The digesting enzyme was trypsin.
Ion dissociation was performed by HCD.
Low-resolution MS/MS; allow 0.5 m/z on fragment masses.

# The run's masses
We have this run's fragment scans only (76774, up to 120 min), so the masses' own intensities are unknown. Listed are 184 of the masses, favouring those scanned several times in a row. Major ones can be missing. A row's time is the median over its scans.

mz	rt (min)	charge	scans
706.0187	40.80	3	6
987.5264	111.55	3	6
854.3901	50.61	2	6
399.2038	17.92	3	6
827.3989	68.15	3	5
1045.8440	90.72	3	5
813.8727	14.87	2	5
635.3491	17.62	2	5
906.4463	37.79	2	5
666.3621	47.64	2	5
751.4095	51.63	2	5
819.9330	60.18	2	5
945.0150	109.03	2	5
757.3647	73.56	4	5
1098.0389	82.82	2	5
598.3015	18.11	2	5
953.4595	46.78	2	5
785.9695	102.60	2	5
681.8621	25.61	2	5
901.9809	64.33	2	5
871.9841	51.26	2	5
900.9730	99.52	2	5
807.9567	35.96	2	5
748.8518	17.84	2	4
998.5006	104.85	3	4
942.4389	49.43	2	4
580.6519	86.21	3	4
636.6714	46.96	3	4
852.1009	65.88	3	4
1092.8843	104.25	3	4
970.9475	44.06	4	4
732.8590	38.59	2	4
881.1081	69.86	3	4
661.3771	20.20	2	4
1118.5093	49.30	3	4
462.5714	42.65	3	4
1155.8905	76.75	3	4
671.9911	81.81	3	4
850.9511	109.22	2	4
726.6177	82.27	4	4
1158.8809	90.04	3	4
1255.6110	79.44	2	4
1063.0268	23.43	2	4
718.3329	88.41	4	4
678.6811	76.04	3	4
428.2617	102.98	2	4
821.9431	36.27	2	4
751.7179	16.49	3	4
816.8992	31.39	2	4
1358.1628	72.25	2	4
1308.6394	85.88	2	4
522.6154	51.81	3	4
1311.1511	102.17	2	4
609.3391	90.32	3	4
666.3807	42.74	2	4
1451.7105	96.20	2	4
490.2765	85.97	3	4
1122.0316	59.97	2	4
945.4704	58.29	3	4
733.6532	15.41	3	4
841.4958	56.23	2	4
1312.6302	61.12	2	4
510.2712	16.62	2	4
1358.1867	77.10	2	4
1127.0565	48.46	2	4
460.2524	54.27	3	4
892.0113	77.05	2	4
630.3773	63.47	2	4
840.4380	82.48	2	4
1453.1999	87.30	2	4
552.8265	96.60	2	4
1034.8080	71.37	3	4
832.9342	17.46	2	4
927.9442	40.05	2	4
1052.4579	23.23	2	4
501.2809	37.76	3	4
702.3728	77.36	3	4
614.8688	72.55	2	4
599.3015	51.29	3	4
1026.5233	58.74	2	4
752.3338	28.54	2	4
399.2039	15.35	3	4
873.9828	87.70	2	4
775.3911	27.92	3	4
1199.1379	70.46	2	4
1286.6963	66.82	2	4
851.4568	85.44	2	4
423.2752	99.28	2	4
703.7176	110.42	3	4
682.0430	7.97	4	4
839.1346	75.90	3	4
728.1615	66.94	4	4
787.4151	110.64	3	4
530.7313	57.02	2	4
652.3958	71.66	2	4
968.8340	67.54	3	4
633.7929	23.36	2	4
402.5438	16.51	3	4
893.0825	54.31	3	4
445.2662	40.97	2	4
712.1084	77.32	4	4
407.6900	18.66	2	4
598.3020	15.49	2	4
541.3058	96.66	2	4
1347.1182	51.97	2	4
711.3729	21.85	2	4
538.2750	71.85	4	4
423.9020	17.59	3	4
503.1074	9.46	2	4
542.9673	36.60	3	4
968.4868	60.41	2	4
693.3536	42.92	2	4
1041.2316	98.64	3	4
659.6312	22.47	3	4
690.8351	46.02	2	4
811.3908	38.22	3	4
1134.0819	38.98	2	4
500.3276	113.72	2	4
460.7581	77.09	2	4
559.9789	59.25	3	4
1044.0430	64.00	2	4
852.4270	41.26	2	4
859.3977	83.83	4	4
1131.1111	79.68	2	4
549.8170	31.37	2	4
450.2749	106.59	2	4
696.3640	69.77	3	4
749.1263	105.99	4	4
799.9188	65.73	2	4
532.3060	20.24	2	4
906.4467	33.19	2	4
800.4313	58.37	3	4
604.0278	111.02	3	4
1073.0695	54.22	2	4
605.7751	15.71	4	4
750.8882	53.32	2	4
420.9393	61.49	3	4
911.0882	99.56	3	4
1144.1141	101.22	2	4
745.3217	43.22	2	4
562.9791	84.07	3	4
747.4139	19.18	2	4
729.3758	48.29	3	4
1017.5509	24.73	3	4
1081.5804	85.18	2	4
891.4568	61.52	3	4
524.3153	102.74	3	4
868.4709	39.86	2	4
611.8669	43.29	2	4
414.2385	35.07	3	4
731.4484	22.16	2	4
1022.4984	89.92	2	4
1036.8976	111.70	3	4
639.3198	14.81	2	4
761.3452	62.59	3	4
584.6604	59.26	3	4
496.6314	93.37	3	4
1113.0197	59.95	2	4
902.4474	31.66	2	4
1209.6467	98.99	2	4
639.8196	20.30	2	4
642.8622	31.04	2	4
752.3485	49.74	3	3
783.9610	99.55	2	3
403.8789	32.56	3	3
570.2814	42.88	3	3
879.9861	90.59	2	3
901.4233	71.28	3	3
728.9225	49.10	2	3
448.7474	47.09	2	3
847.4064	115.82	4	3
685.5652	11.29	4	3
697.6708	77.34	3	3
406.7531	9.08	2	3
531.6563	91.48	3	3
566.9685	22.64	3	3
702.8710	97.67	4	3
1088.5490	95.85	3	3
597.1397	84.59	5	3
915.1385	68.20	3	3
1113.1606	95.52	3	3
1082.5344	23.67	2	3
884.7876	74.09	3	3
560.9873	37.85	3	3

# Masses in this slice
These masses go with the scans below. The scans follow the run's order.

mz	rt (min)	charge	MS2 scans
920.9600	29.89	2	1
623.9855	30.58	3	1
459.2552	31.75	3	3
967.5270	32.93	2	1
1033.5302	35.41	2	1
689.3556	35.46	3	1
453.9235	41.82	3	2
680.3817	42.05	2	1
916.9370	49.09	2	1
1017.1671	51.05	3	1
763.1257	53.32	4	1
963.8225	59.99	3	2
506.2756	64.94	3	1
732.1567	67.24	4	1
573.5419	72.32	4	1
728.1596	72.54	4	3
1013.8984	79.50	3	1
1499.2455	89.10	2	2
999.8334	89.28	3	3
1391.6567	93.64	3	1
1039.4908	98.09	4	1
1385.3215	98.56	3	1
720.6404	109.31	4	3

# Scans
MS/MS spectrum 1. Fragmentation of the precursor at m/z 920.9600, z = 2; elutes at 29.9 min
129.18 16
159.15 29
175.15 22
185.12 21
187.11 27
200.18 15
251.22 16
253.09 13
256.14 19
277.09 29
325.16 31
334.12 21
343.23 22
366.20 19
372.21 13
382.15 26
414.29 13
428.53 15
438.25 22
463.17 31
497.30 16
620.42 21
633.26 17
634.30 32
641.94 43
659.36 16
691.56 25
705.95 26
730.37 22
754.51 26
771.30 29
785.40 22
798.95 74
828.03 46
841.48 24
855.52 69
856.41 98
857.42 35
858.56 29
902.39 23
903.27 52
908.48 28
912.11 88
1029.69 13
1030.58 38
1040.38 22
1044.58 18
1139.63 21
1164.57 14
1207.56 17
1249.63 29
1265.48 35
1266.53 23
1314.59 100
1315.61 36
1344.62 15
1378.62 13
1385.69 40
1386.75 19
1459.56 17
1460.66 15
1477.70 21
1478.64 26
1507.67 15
Fragment matches:
  382.15 y3
  497.30 y4
  634.30 y5
  771.30 y6
  908.48 y7
  1164.57 y9
  1265.48 y10
  633.26 y10(2+)
  1378.62 y11
  1507.67 y12
  754.51 y12(2+)
  828.03 y13(2+)
  187.11 b2
  334.12 b3
  463.17 b4
  1207.56 b10
  1344.62 b11
  1459.56 b12
  730.37 b12(2+)
  798.95 b13(2+)
  855.52 b14(2+)
  659.36 b6-H2O
  159.15 a2
  912.11 parent-H2O(2+)
  1266.53 y10+i
  1460.66 b12+i
Best candidate: SVFELTQQHHHDHLI
Confidence: 99%

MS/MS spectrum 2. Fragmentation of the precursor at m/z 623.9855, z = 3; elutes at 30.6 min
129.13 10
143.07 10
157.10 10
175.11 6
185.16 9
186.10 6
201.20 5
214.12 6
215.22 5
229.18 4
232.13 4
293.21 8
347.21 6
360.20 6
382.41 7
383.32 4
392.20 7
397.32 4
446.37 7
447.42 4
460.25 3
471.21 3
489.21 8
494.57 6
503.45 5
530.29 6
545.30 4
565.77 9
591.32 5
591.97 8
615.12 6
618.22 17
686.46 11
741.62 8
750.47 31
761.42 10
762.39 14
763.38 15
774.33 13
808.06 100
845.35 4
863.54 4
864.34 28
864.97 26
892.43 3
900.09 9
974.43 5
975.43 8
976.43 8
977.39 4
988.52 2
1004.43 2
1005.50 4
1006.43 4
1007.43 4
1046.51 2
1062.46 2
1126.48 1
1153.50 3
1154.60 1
Fragment matches:
  175.11 y1
  232.13 y2
  360.20 y3
  489.21 y4
  618.22 y5
  774.33 y7
  845.35 y8
  974.43 y9
  565.77 y10(2+)
  686.46 y12(2+)
  750.47 y13(2+)
  808.06 y14(2+)
  864.34 y15(2+)
  900.09 y16(2+)
  143.07 b2
  1153.50 b11
  157.10 y1-H2O
  214.12 y2-H2O
  741.62 y13-H2O(2+)
  1154.60 b11+i
Best candidate: AAIDQQLREAGVEEQGR
Confidence: 99%

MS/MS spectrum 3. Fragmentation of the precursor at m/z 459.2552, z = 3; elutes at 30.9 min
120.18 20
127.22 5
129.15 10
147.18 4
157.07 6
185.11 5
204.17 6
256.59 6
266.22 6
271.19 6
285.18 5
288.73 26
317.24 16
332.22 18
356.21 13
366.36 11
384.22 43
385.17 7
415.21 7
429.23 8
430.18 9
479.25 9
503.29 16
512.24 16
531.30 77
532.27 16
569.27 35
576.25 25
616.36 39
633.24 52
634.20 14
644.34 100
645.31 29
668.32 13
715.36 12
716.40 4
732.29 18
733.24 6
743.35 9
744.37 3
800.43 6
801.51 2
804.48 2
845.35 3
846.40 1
Fragment matches:
  147.18 y1
  204.17 y2
  332.22 y4
  479.25 y5
  576.25 y6
  288.73 y6(2+)
  633.24 y7
  317.24 y7(2+)
  732.29 y8
  845.35 y9
  271.19 b2
  384.22 b3
  531.30 b4
  266.22 b4(2+)
  644.34 b5
  743.35 b6
  800.43 b7
  715.36 y8-NH3
  356.21 a3
  503.29 a4
  616.36 a5
  129.15 a1 or y1-H2O
  120.18 immonium F
  385.17 b3+i
  532.27 b4+i
  634.20 y7+i
  645.31 b5+i
  716.40 y8-NH3+i
  733.24 y8+i
  744.37 b6+i
  801.51 b7+i
  846.40 y9+i
Best candidate: RNIFLVGPM[Oxidation]GAGK
Confidence: 99%

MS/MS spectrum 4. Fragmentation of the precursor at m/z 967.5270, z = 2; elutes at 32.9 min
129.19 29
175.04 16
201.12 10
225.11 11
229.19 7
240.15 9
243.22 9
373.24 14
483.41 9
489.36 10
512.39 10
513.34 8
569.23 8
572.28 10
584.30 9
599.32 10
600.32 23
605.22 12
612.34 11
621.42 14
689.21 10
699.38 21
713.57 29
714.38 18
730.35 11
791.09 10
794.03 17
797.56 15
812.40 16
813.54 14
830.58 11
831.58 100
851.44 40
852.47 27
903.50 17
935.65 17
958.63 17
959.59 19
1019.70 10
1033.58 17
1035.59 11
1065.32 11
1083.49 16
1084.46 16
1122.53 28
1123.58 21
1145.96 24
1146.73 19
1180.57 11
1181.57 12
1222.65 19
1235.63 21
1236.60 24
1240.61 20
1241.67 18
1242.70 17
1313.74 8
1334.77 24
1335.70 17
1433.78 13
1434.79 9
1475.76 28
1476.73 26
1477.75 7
Fragment matches:
  175.04 y1
  489.36 y5
  851.44 y8
  1035.59 y10
  1122.53 y11
  1235.63 y12
  1334.77 y13
  1433.78 y14
  903.50 y18(2+)
  600.32 b6
  699.38 b7
  812.40 b8
  1083.49 b11
  1180.57 b12
  229.19 y2-NH3
  599.32 y6-H2O
  240.15 b2-H2O
  572.28 a6
  373.24 b3 or y4-NH3
  958.63 parent-H2O(2+)
  852.47 y8+i
  1123.58 y11+i
  1335.70 y13+i
  1434.79 y14+i
Best candidate: KEDGAVVISALPHQVSGAR
Confidence: 99%

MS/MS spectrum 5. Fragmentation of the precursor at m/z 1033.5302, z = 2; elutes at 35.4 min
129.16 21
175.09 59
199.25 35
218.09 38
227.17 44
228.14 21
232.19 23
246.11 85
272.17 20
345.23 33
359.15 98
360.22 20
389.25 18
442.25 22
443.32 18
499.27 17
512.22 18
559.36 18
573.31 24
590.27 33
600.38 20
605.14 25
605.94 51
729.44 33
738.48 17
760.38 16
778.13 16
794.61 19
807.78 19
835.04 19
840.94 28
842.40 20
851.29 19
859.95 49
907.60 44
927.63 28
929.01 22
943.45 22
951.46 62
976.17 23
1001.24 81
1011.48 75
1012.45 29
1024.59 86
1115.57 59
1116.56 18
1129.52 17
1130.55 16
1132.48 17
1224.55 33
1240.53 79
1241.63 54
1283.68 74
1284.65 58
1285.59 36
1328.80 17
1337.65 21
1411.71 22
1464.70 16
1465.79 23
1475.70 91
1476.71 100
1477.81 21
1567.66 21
Fragment matches:
  175.09 y1
  389.25 y3
  738.48 y6
  951.46 y8
  1224.55 y11
  1337.65 y12
  1567.66 y14
  499.27 b5
  600.38 b6
  729.44 b7
  842.40 b8
  1115.57 b11
  1328.80 b13
  1024.59 parent-H2O(2+)
  1116.56 b11+i
Best candidate: VAATRTEIGTDVNYGEITR
Confidence: 90%

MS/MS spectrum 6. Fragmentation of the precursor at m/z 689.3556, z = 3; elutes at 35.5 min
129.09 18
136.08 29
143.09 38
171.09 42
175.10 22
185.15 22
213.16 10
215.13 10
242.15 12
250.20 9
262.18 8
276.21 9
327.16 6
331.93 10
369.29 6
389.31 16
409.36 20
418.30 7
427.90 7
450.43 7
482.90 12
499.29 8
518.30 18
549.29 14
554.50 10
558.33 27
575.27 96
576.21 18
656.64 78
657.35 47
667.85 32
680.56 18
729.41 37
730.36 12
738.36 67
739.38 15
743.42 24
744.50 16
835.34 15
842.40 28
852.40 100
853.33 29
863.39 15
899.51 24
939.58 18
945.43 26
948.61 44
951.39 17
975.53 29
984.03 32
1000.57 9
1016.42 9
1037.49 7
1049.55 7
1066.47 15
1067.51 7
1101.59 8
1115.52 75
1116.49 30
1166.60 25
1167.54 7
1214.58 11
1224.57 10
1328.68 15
The same neutral mass as scan 5, in a different charge state and at about the same time. The peaks in common include scan 5's b8, b11, b13, y1, y3, y6, y8 and y11.
Fragment matches:
  175.10 y1
  276.21 y2
  389.31 y3
  518.30 y4
  575.27 y5
  738.36 y6
  852.40 y7
  951.39 y8
  1066.47 y9
  1167.54 y10
  1224.57 y11
  948.61 y17(2+)
  984.03 y18(2+)
  656.64 y18(3+)
  171.09 b2
  242.15 b3
  499.29 b5
  250.20 b5(2+)
  729.41 b7
  842.40 b8
  899.51 b9
  450.43 b9(2+)
  1000.57 b10
  1115.52 b11
  1214.58 b12
  1328.68 b13
  835.34 y7-NH3
  1049.55 y9-NH3
  939.58 y17-H2O(2+)
  549.29 b11-H2O(2+)
  143.09 a2
  558.33 b11(2+) or y5-NH3
  136.08 immonium Y
  576.21 y5+i
  730.36 b7+i
  739.38 y6+i
  853.33 y7+i
  1067.51 y9+i
  1116.49 b11+i
Best candidate: VAATRTEIGTDVNYGEITR
Confidence: 99%

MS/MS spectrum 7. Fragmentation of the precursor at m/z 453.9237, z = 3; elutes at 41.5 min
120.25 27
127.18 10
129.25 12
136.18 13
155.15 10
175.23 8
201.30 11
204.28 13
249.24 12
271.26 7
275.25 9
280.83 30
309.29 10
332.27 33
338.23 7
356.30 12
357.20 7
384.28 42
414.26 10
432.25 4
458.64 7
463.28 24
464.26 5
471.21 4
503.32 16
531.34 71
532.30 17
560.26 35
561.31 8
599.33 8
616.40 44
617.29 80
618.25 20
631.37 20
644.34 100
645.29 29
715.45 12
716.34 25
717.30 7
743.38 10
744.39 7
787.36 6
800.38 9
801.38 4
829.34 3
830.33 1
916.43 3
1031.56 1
Against scan 3, this peptide measures about 15.99 Da lighter. Shared peaks include that scan's b2, b3, b4, b5, b6, b7, y2 and y4. Moved by the same mass, divided by the ion's charge: that scan's y5 to 463.28, y6 to 560.26, y6(2+) to 280.83, y7 to 617.29, y7(2+) to 309.29.
Fragment matches:
  204.28 y2
  275.25 y3
  332.27 y4
  463.28 y5
  560.26 y6
  280.83 y6(2+)
  617.29 y7
  309.29 y7(2+)
  716.34 y8
  829.34 y9
  271.26 b2
  136.18 b2(2+)
  384.28 b3
  531.34 b4
  644.34 b5
  743.38 b6
  800.38 b7
  356.30 a3
  503.32 a4
  616.40 a5
  120.25 immonium F
  464.26 y5+i
  532.30 b4+i
  561.31 y6+i
  618.25 y7+i
  645.29 b5+i
  717.30 y8+i
  801.38 b7+i
  830.33 y9+i
Best candidate: RNIFLVGPMGAGK
Confidence: 99%

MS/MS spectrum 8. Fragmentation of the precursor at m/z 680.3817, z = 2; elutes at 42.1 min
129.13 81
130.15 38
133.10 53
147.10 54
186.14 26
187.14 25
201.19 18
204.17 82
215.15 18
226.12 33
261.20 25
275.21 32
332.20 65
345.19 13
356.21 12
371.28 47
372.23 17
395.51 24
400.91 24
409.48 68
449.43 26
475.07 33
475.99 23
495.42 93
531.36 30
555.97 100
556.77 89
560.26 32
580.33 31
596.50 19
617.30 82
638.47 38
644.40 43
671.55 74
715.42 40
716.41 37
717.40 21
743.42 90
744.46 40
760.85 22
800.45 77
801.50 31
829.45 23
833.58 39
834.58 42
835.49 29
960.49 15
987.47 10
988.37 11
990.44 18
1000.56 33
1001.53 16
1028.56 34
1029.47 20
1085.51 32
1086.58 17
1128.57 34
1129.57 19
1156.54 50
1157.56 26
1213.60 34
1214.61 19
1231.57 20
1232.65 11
The same neutral mass as scan 7, in a different charge state. The peaks in common include scan 7's b7, y2, y3, y4, y6, y7, y8 and y9.
Fragment matches:
  147.10 y1
  204.17 y2
  275.21 y3
  332.20 y4
  560.26 y6
  617.30 y7
  716.41 y8
  829.45 y9
  531.36 b4
  644.40 b5
  743.42 b6
  800.45 b7
  400.91 b7(2+)
  449.43 b8(2+)
  1028.56 b9
  1085.51 b10
  1156.54 b11
  1213.60 b12
  186.14 y2-H2O
  129.13 a1
  356.21 a3
  671.55 parent-H2O(2+)
  717.40 y8+i
  744.46 b6+i
  801.50 b7+i
  1029.47 b9+i
  1086.58 b10+i
  1157.56 b11+i
  1214.61 b12+i
Best candidate: RNIFLVGPMGAGK
Confidence: 99%

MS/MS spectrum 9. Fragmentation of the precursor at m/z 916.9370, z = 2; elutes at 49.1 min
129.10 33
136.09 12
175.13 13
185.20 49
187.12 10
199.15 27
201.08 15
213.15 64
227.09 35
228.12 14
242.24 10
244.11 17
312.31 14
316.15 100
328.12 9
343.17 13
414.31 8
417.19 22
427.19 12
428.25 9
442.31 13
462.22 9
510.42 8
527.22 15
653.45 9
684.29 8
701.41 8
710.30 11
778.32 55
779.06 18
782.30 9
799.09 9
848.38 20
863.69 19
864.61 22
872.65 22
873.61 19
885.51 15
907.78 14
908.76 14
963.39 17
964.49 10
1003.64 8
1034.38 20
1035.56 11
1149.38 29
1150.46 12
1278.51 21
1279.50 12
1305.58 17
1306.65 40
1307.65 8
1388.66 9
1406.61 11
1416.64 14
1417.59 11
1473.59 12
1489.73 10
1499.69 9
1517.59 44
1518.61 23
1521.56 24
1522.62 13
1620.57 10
Fragment matches:
  316.15 y3
  417.19 y4
  848.38 y8
  963.39 y9
  1034.38 y10
  1149.38 y11
  1278.51 y12
  1406.61 y13
  1521.56 y14
  1620.57 y15
  213.15 b2
  312.31 b3
  427.19 b4
  684.29 b6
  1416.64 b13
  1517.59 b14
  201.08 y2-H2O
  782.30 b7-NH3
  1499.69 b14-H2O
  185.20 a2
  527.22 a5
  907.78 parent-H2O(2+)
  964.49 y9+i
  1035.56 y10+i
  1150.46 y11+i
  1279.50 y12+i
  1417.59 b13+i
  1518.61 b14+i
  1522.62 y14+i
Best candidate: LVVDQEDADGRFATPEA
Confidence: 99%

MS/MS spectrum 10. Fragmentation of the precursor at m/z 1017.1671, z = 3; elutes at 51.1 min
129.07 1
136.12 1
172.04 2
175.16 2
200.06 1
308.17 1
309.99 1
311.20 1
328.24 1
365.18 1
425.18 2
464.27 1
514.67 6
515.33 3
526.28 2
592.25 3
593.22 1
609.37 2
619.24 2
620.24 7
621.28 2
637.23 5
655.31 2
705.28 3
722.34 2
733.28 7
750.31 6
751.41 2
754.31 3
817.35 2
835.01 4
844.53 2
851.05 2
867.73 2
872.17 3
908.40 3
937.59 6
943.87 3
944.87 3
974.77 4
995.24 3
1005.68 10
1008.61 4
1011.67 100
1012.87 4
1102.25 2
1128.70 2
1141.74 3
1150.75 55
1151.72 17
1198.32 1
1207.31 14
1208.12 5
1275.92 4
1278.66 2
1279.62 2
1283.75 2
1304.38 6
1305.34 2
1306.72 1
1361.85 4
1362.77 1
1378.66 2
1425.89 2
Fragment matches: no ion series assigned
Best candidate: unassigned

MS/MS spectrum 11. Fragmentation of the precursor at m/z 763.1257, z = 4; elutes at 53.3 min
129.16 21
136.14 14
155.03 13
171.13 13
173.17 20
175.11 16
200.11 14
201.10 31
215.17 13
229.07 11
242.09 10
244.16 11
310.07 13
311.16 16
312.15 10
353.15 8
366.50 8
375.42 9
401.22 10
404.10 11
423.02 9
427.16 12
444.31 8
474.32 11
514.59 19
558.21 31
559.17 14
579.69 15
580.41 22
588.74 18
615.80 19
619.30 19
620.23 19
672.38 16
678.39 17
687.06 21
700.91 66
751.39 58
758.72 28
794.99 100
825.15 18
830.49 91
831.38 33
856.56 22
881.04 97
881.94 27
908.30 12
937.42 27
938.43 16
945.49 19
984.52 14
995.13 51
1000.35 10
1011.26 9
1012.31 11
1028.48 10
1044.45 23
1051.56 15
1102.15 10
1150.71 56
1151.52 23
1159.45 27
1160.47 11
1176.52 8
Fragment matches: no ion series assigned
Best candidate: not identified

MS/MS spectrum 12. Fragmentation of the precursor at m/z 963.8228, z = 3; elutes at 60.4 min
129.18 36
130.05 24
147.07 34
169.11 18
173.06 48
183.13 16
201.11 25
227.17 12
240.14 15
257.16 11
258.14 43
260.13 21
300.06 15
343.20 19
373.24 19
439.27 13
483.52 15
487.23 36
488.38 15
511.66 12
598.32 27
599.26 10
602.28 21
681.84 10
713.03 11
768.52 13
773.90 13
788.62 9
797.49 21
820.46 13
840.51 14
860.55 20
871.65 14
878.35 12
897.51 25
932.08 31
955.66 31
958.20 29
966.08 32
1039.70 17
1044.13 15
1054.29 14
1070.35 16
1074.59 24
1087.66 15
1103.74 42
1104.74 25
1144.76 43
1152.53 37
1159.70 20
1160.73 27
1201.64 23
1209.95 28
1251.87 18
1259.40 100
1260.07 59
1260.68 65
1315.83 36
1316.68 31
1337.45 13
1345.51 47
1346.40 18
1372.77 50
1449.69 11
Fragment matches:
  147.07 y1
  260.13 y2
  373.24 y3
  602.28 y5
  1201.64 y10
  1039.70 y17(2+)
  1103.74 y18(2+)
  1152.53 y19(2+)
  1209.95 y20(2+)
  1260.07 y21(2+)
  878.35 y22(3+)
  1345.51 y23(2+)
  897.51 y23(3+)
  201.11 b2
  258.14 b3
  1144.76 b20(2+)
  1259.40 b22(2+)
  1315.83 b23(2+)
  129.18 y1-H2O
  773.90 y13-H2O(2+)
  183.13 b2-H2O
  240.14 b3-H2O
  173.06 a2
  343.20 a4
  788.62 b14(2+) or y7
  958.20 parent-H2O(3+)
Best candidate: SLGITNPEEIDRYSLRQEAN[Deamidated]NDILK
Confidence: 45%
Alternative assignments: SLGITNPEEIDRYSLRQ[Deamidated]EANNDILK (prob. 20%); SLGITN[Deamidated]PEEIDRYSLRQEANNDILK (prob. 15%)

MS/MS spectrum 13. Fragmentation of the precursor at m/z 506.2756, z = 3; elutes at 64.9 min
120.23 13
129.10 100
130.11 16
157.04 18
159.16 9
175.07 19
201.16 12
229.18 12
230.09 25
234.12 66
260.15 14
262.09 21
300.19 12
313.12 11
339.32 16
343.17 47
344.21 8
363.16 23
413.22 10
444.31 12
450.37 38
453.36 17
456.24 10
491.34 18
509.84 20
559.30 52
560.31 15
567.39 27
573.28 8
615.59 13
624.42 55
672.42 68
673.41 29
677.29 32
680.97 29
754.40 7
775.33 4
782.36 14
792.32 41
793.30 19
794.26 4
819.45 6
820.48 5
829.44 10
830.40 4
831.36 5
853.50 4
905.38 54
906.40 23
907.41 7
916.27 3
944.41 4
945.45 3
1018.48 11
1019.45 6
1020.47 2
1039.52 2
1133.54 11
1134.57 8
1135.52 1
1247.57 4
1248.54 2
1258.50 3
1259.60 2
Fragment matches:
  175.07 y1
  262.09 y2
  363.16 y3
  491.34 y4
  677.29 y5
  339.32 y5(2+)
  792.32 y6
  905.38 y7
  453.36 y7(2+)
  1018.48 y8
  509.84 y8(2+)
  1133.54 y9
  567.39 y9(2+)
  1247.57 y10
  624.42 y10(2+)
  680.97 y11(2+)
  157.04 b2
  775.33 y6-NH3
  444.31 y7-H2O(2+)
  129.10 a2
  159.16 immonium W
  793.30 y6+i
  906.40 y7+i
  1019.45 y8+i
  1134.57 y9+i
  1248.54 y10+i
Best candidate: GVINDILDWKTSR
Confidence: 99%

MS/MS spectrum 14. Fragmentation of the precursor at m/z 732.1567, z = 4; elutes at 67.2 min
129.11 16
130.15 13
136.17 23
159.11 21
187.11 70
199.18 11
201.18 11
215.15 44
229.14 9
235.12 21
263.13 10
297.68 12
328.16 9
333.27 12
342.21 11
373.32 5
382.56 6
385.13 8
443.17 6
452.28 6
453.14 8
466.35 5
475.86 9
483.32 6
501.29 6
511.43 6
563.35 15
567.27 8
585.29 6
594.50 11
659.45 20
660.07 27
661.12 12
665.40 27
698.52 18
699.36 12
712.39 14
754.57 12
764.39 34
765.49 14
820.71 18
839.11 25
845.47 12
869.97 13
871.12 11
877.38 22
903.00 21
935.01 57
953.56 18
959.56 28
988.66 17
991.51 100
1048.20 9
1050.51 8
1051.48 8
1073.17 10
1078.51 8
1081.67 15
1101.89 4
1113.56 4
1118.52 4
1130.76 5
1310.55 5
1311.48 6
Fragment matches:
  373.32 y3
  187.11 y3(2+)
  712.39 y6
  953.56 y8
  988.66 y18(2+)
  659.45 y18(3+)
  1081.67 y19(2+)
  754.57 y20(3+)
  466.35 b4
  594.50 b5
  297.68 b5(2+)
  665.40 b6
  333.27 b6(2+)
  764.39 b7
  382.56 b7(2+)
  475.86 b8(2+)
  511.43 b9(2+)
  1078.51 b10
  1051.48 b19(2+)
  129.11 a1 or y1-H2O
  159.11 immonium W
  765.49 b7+i
Best candidate: RIPVQAVWAGW[Oxidation]GHASENPKLPELLLK
Confidence: 40%
Alternative assignments: RIPVQAVWAGWGHASENP[Oxidation]KLPELLLK (prob. 20%); RIPVQAVWAGWGH[Oxidation]ASENPKLPELLLK (prob. 5%)

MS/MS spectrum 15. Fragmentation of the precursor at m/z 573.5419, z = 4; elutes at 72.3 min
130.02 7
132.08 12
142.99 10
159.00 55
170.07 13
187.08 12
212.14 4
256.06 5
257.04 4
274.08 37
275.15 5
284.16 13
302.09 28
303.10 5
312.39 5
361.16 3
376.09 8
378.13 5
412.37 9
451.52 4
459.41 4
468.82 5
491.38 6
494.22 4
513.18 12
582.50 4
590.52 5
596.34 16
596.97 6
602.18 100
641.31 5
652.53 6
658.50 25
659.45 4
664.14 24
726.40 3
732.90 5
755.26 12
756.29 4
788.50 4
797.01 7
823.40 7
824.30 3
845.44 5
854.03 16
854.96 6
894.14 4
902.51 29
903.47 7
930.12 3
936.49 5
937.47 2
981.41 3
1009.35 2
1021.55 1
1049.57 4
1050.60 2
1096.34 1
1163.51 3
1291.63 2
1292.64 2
Fragment matches:
  376.09 y3
  513.18 y4
  641.31 y5
  755.26 y6
  378.13 y6(2+)
  981.41 y8
  491.38 y8(2+)
  732.90 y12(2+)
  797.01 y13(2+)
  854.03 y14(2+)
  902.51 y15(2+)
  602.18 y15(3+)
  664.14 y16(3+)
  302.09 b2
  274.08 a2
  284.16 b2-H2O or b4-H2O(2+)
  596.34 y15-H2O(3+) or y15-NH3(3+)
  159.00 immonium W
  756.29 y6+i
Best candidate: DWWPNQLRVDLLNQHSNR
Confidence: 99%

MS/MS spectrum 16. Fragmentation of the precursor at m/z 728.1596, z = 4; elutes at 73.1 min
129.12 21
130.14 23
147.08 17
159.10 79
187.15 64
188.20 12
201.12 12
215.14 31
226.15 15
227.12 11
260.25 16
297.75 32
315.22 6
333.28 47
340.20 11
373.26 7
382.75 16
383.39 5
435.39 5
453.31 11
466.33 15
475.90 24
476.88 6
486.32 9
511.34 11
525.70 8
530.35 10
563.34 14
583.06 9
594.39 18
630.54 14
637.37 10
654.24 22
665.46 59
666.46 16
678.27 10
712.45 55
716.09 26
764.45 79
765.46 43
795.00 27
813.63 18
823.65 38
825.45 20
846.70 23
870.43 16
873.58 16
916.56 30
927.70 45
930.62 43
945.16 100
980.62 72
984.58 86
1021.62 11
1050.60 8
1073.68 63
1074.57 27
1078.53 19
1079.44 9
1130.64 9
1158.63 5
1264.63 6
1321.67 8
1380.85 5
Fragment matches:
  147.08 y1
  260.25 y2
  373.26 y3
  187.15 y3(2+)
  486.32 y4
  712.45 y6
  825.45 y7
  1050.60 y9
  525.70 y9(2+)
  1380.85 y12
  795.00 y14(2+)
  530.35 y14(3+)
  823.65 y15(2+)
  916.56 y16(2+)
  945.16 y17(2+)
  630.54 y17(3+)
  980.62 y18(2+)
  654.24 y18(3+)
  1073.68 y19(2+)
  716.09 y19(3+)
  1158.63 y21(2+)
  466.33 b4
  594.39 b5
  297.75 b5(2+)
  665.46 b6
  333.28 b6(2+)
  764.45 b7
  382.75 b7(2+)
  475.90 b8(2+)
  1021.62 b9
  511.34 b9(2+)
  1078.53 b10
  1264.63 b11
  1321.67 b12
  873.58 b16(2+)
  930.62 b17(2+)
  846.70 b23(3+)
  130.14 y1-NH3
  637.37 a6
  129.12 a1 or y1-H2O
  583.06 y10(2+) or b16(3+)
  159.10 immonium W
  666.46 b6+i
  1079.44 b10+i
Best candidate: RIPVQAVWAGWGHASENPKLPELLLK
Confidence: 99%

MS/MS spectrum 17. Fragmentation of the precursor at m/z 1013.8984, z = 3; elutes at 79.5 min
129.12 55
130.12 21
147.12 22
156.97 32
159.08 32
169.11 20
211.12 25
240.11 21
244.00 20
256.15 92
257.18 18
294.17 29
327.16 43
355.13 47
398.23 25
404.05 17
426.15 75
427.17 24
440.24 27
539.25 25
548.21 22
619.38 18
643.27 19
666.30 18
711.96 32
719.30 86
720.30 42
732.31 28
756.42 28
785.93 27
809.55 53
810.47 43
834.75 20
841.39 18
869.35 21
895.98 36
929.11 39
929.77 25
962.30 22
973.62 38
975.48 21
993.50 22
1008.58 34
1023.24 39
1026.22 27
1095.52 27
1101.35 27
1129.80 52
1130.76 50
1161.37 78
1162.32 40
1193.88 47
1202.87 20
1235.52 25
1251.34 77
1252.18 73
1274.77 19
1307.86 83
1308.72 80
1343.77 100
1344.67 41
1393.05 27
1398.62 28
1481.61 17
Fragment matches:
  147.12 y1
  294.17 y2
  719.30 y6
  809.55 y15(2+)
  1129.80 y21(2+)
  1193.88 y22(2+)
  1251.34 y23(2+)
  834.75 y23(3+)
  1307.86 y24(2+)
  895.98 y25(3+)
  1393.05 y26(2+)
  929.11 y26(3+)
  156.97 b2
  256.15 b3
  355.13 b4
  426.15 b5
  539.25 b6
  548.21 b11(2+)
  711.96 b14(2+)
  1161.37 b23(2+)
  398.23 a5
  129.12 a2 or y1-H2O
  1095.52 b11 or b22-H2O(2+)
  427.17 b5+i
  720.30 y6+i
Best candidate: GVVVAIDKDVVLVDAGLK[Trimethyl]SESAIPAEQFK
Confidence: 75%

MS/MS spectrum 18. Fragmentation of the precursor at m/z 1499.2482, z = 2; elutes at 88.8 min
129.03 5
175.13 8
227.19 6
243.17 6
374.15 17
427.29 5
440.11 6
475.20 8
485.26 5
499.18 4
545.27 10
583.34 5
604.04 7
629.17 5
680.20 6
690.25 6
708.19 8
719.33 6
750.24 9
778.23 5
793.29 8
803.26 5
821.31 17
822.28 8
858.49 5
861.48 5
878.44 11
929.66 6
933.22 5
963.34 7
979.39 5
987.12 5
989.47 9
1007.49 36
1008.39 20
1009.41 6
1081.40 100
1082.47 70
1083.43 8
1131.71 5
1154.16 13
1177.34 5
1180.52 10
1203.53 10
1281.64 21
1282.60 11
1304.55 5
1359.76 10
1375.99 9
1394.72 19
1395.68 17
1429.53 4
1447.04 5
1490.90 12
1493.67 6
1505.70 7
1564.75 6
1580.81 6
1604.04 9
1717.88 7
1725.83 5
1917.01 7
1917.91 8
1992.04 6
Fragment matches:
  175.13 y1
  374.15 y3
  750.24 y6
  1081.40 y9
  1180.52 y10
  1281.64 y11
  1394.72 y12
  1493.67 y13
  1564.75 y14
  545.27 b5
  708.19 b6
  821.31 b7
  878.44 b8
  1007.49 b9
  1203.53 b11
  1304.55 b12
  1604.04 b15
  1917.01 b18
  987.12 y18-H2O(2+)
  1375.99 y25-H2O(2+)
  690.25 b6-H2O
  803.26 b7-H2O
  861.48 b8-NH3
  989.47 b9-H2O
  680.20 a6
  793.29 a7
  979.39 a9
  822.28 b7+i
  1008.39 b9+i
  1082.47 y9+i
  1282.60 y11+i
  1395.68 y12+i
  1917.91 b18+i
Best candidate: KTAEDYLGEPVTEAVITVPAYFNDAQR
Confidence: 99%

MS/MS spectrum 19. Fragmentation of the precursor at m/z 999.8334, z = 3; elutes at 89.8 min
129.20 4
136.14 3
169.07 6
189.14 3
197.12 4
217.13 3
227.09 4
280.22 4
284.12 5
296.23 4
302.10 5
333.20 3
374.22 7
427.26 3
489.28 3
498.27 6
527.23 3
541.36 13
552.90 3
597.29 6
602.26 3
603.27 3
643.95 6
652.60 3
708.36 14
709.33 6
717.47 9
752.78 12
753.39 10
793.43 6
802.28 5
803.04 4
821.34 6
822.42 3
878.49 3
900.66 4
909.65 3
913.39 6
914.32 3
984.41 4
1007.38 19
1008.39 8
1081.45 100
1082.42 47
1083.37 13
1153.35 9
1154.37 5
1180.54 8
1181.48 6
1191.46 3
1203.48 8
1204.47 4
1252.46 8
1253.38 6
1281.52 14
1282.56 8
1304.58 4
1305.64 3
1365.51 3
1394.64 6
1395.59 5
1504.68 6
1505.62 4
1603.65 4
The same neutral mass as scan 18, at another charge. Shared peaks include that scan's b11, b12, b15, y3, y9, y10, y11 and y12.
Fragment matches:
  374.22 y3
  489.28 y4
  603.27 y5
  302.10 y5(2+)
  913.39 y7
  984.41 y8
  1081.45 y9
  541.36 y9(2+)
  1180.54 y10
  1281.52 y11
  1394.64 y12
  821.34 b7
  878.49 b8
  1007.38 b9
  552.90 b10(2+)
  1203.48 b11
  602.26 b11(2+)
  1304.58 b12
  717.47 b13(2+)
  1504.68 b14
  752.78 b14(2+)
  1603.65 b15
  802.28 b15(2+)
  909.65 b17(2+)
  284.12 b3-NH3
  527.23 b5-H2O
  708.36 b6 or b13-H2O(2+)
  136.14 immonium Y
  822.42 b7+i
  914.32 y7+i
  1008.39 b9+i
  1082.42 y9+i
  1181.48 y10+i
  1204.47 b11+i
  1282.56 y11+i
  1305.64 b12+i
  1395.59 y12+i
  1505.62 b14+i
Best candidate: KTAEDYLGEPVTEAVITVPAYFNDAQR
Confidence: 99%

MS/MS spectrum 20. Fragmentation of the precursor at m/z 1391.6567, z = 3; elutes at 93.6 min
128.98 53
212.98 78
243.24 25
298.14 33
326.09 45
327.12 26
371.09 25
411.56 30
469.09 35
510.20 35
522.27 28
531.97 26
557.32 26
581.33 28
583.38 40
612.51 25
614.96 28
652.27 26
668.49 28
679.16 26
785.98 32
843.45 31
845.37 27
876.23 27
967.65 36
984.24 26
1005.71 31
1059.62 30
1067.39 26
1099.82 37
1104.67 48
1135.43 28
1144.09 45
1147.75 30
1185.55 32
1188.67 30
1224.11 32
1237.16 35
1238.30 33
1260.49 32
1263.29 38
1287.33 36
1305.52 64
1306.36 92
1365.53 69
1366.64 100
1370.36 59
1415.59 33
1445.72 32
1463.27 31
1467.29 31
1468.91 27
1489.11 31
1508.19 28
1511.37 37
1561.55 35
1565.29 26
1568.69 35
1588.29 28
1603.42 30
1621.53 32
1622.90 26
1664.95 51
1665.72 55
Fragment matches:
  510.20 y4
  581.33 y5
  652.27 y6
  967.65 y9
  1365.53 y12
  1185.55 y21(2+)
  1415.59 y25(2+)
  1565.29 y28(2+)
  583.38 b6
  843.45 b8
  1147.75 y20-H2O(2+)
  668.49 a7
  128.98 a2 or y1-H2O
Best candidate: GVTPDIIM[Oxidation]PTGNEETETGEKFEDNALPWDSIDAATYVK isolated at M+3
Confidence: 75%
Alternative assignments: GVTPDIIM[Oxidation]PTGNEETETGEKFEDN[Deamidated]ALPWDSIDAATYVK isolated at M+2 (prob. 10%)

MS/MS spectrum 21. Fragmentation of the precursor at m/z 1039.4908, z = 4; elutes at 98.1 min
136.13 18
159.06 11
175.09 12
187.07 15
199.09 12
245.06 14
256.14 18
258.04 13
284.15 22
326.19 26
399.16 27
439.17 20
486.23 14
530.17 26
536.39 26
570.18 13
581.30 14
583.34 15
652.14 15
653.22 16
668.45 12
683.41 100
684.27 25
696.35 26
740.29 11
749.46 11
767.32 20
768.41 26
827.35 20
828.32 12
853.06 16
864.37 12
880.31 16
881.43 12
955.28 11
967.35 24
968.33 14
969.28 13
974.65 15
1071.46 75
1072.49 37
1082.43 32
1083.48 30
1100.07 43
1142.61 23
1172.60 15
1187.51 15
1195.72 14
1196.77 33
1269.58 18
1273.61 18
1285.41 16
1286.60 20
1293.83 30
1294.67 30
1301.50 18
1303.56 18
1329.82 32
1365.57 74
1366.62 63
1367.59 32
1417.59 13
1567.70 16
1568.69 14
Fragment matches:
  581.30 y5
  652.14 y6
  767.32 y7
  880.31 y8
  967.35 y9
  1365.57 y12
  683.41 y12(2+)
  258.04 b3
  583.34 b6
  696.35 b7
  827.35 b8
  1303.56 b24(2+)
  1082.43 y10 or b11
  136.13 immonium Y
  159.06 immonium W
  828.32 b8+i
  968.33 y9+i
  1366.62 y12+i
Best candidate: GVTPDIIMPTGNEETETGEKFEDNALPWDSIDAATYVK isolated at M+1
Confidence: 55%
Alternative assignments: GVTPDIIMPTGNEETETGEKFEDN[Deamidated]ALPWDSIDAATYVK (prob. 25%); GVTPDIIMPTGN[Deamidated]EETETGEKFEDNALPWDSIDAATYVK (prob. 10%)

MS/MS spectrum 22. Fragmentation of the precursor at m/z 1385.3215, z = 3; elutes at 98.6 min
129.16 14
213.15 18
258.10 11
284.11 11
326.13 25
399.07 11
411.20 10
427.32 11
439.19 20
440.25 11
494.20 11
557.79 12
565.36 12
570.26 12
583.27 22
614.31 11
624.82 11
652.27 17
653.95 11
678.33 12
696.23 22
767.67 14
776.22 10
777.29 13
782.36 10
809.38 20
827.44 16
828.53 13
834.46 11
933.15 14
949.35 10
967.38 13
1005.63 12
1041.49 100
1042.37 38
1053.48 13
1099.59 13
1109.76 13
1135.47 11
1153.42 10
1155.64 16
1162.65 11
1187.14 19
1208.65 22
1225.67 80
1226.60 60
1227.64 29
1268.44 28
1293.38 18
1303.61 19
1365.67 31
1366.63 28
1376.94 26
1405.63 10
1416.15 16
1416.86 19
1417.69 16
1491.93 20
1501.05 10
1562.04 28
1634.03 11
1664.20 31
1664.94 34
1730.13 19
Fragment matches:
  652.27 y6
  967.38 y9
  1268.44 y11
  1365.67 y12
  1664.20 y30(2+)
  1730.13 y31(2+)
  258.10 b3
  583.27 b6
  696.23 b7
  827.44 b8
  565.36 b6-H2O
  678.33 b7-H2O
  809.38 b8-H2O
  1041.49 b20-H2O(2+)
  129.16 a2 or y1-H2O
  1366.63 y12+i
Best candidate: GVTPDIIMPTGNEETETGEKFEDNALPWDSIDAATYVK
Confidence: 90%

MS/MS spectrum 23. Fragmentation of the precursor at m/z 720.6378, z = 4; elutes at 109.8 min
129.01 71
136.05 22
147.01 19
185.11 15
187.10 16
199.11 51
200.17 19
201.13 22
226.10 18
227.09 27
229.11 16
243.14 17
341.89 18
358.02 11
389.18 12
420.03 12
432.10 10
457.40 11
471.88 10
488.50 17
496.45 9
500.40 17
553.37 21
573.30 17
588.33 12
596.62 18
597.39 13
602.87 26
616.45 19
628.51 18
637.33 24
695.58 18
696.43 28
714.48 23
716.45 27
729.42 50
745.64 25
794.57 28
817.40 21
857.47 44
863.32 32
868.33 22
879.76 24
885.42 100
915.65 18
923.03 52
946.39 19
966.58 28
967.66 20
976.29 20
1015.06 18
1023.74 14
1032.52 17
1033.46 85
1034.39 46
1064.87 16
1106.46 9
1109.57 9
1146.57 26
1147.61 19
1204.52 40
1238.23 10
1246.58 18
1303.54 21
Fragment matches:
  147.01 y1
  389.18 y3
  817.40 y7
  946.39 y8
  1033.46 y9
  1146.57 y10
  745.64 y13(2+)
  885.42 y23(3+)
  923.03 y24(3+)
  227.09 b2
  863.32 b7
  432.10 b7(2+)
  553.37 b9(2+)
  616.45 b16(3+)
  1032.52 b18(2+)
  1246.58 b22(2+)
  129.01 y1-H2O
  199.11 a2
  716.45 parent-H2O(4+)
  1034.39 y9+i
  1147.61 y10+i
Best candidate: ILDDLRHLESVVTNKISEIEADLEK
Confidence: 99%

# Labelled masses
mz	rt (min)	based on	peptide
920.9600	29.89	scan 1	SVFELTQQHHHDHLI
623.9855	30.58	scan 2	AAIDQQLREAGVEEQGR
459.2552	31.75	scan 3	RNIFLVGPM[Oxidation]GAGK
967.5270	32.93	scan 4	KEDGAVVISALPHQVSGAR
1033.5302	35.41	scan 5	VAATRTEIGTDVNYGEITR
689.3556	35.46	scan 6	VAATRTEIGTDVNYGEITR
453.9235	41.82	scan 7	RNIFLVGPMGAGK
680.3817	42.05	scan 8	RNIFLVGPMGAGK
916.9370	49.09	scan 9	LVVDQEDADGRFATPEA
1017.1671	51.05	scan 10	unlabelled
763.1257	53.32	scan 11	unlabelled
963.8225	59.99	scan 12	SLGITNPEEIDRYSLRQEAN[Deamidated]NDILK (site uncertain)
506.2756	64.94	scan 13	GVINDILDWKTSR
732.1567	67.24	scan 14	RIPVQAVWAGW[Oxidation]GHASENPKLPELLLK (only a guess)
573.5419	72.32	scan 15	DWWPNQLRVDLLNQHSNR
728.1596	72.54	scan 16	RIPVQAVWAGWGHASENPKLPELLLK
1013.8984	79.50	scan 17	GVVVAIDKDVVLVDAGLK[Trimethyl]SESAIPAEQFK (uncertain)
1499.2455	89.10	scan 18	KTAEDYLGEPVTEAVITVPAYFNDAQR
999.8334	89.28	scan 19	KTAEDYLGEPVTEAVITVPAYFNDAQR
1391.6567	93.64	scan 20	GVTPDIIM[Oxidation]PTGNEETETGEKFEDNALPWDSIDAATYVK isolated at M+3 (uncertain)
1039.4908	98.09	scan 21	GVTPDIIMPTGNEETETGEKFEDNALPWDSIDAATYVK isolated at M+1 (uncertain)
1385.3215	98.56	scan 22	GVTPDIIMPTGNEETETGEKFEDNALPWDSIDAATYVK
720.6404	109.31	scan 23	ILDDLRHLESVVTNKISEIEADLEK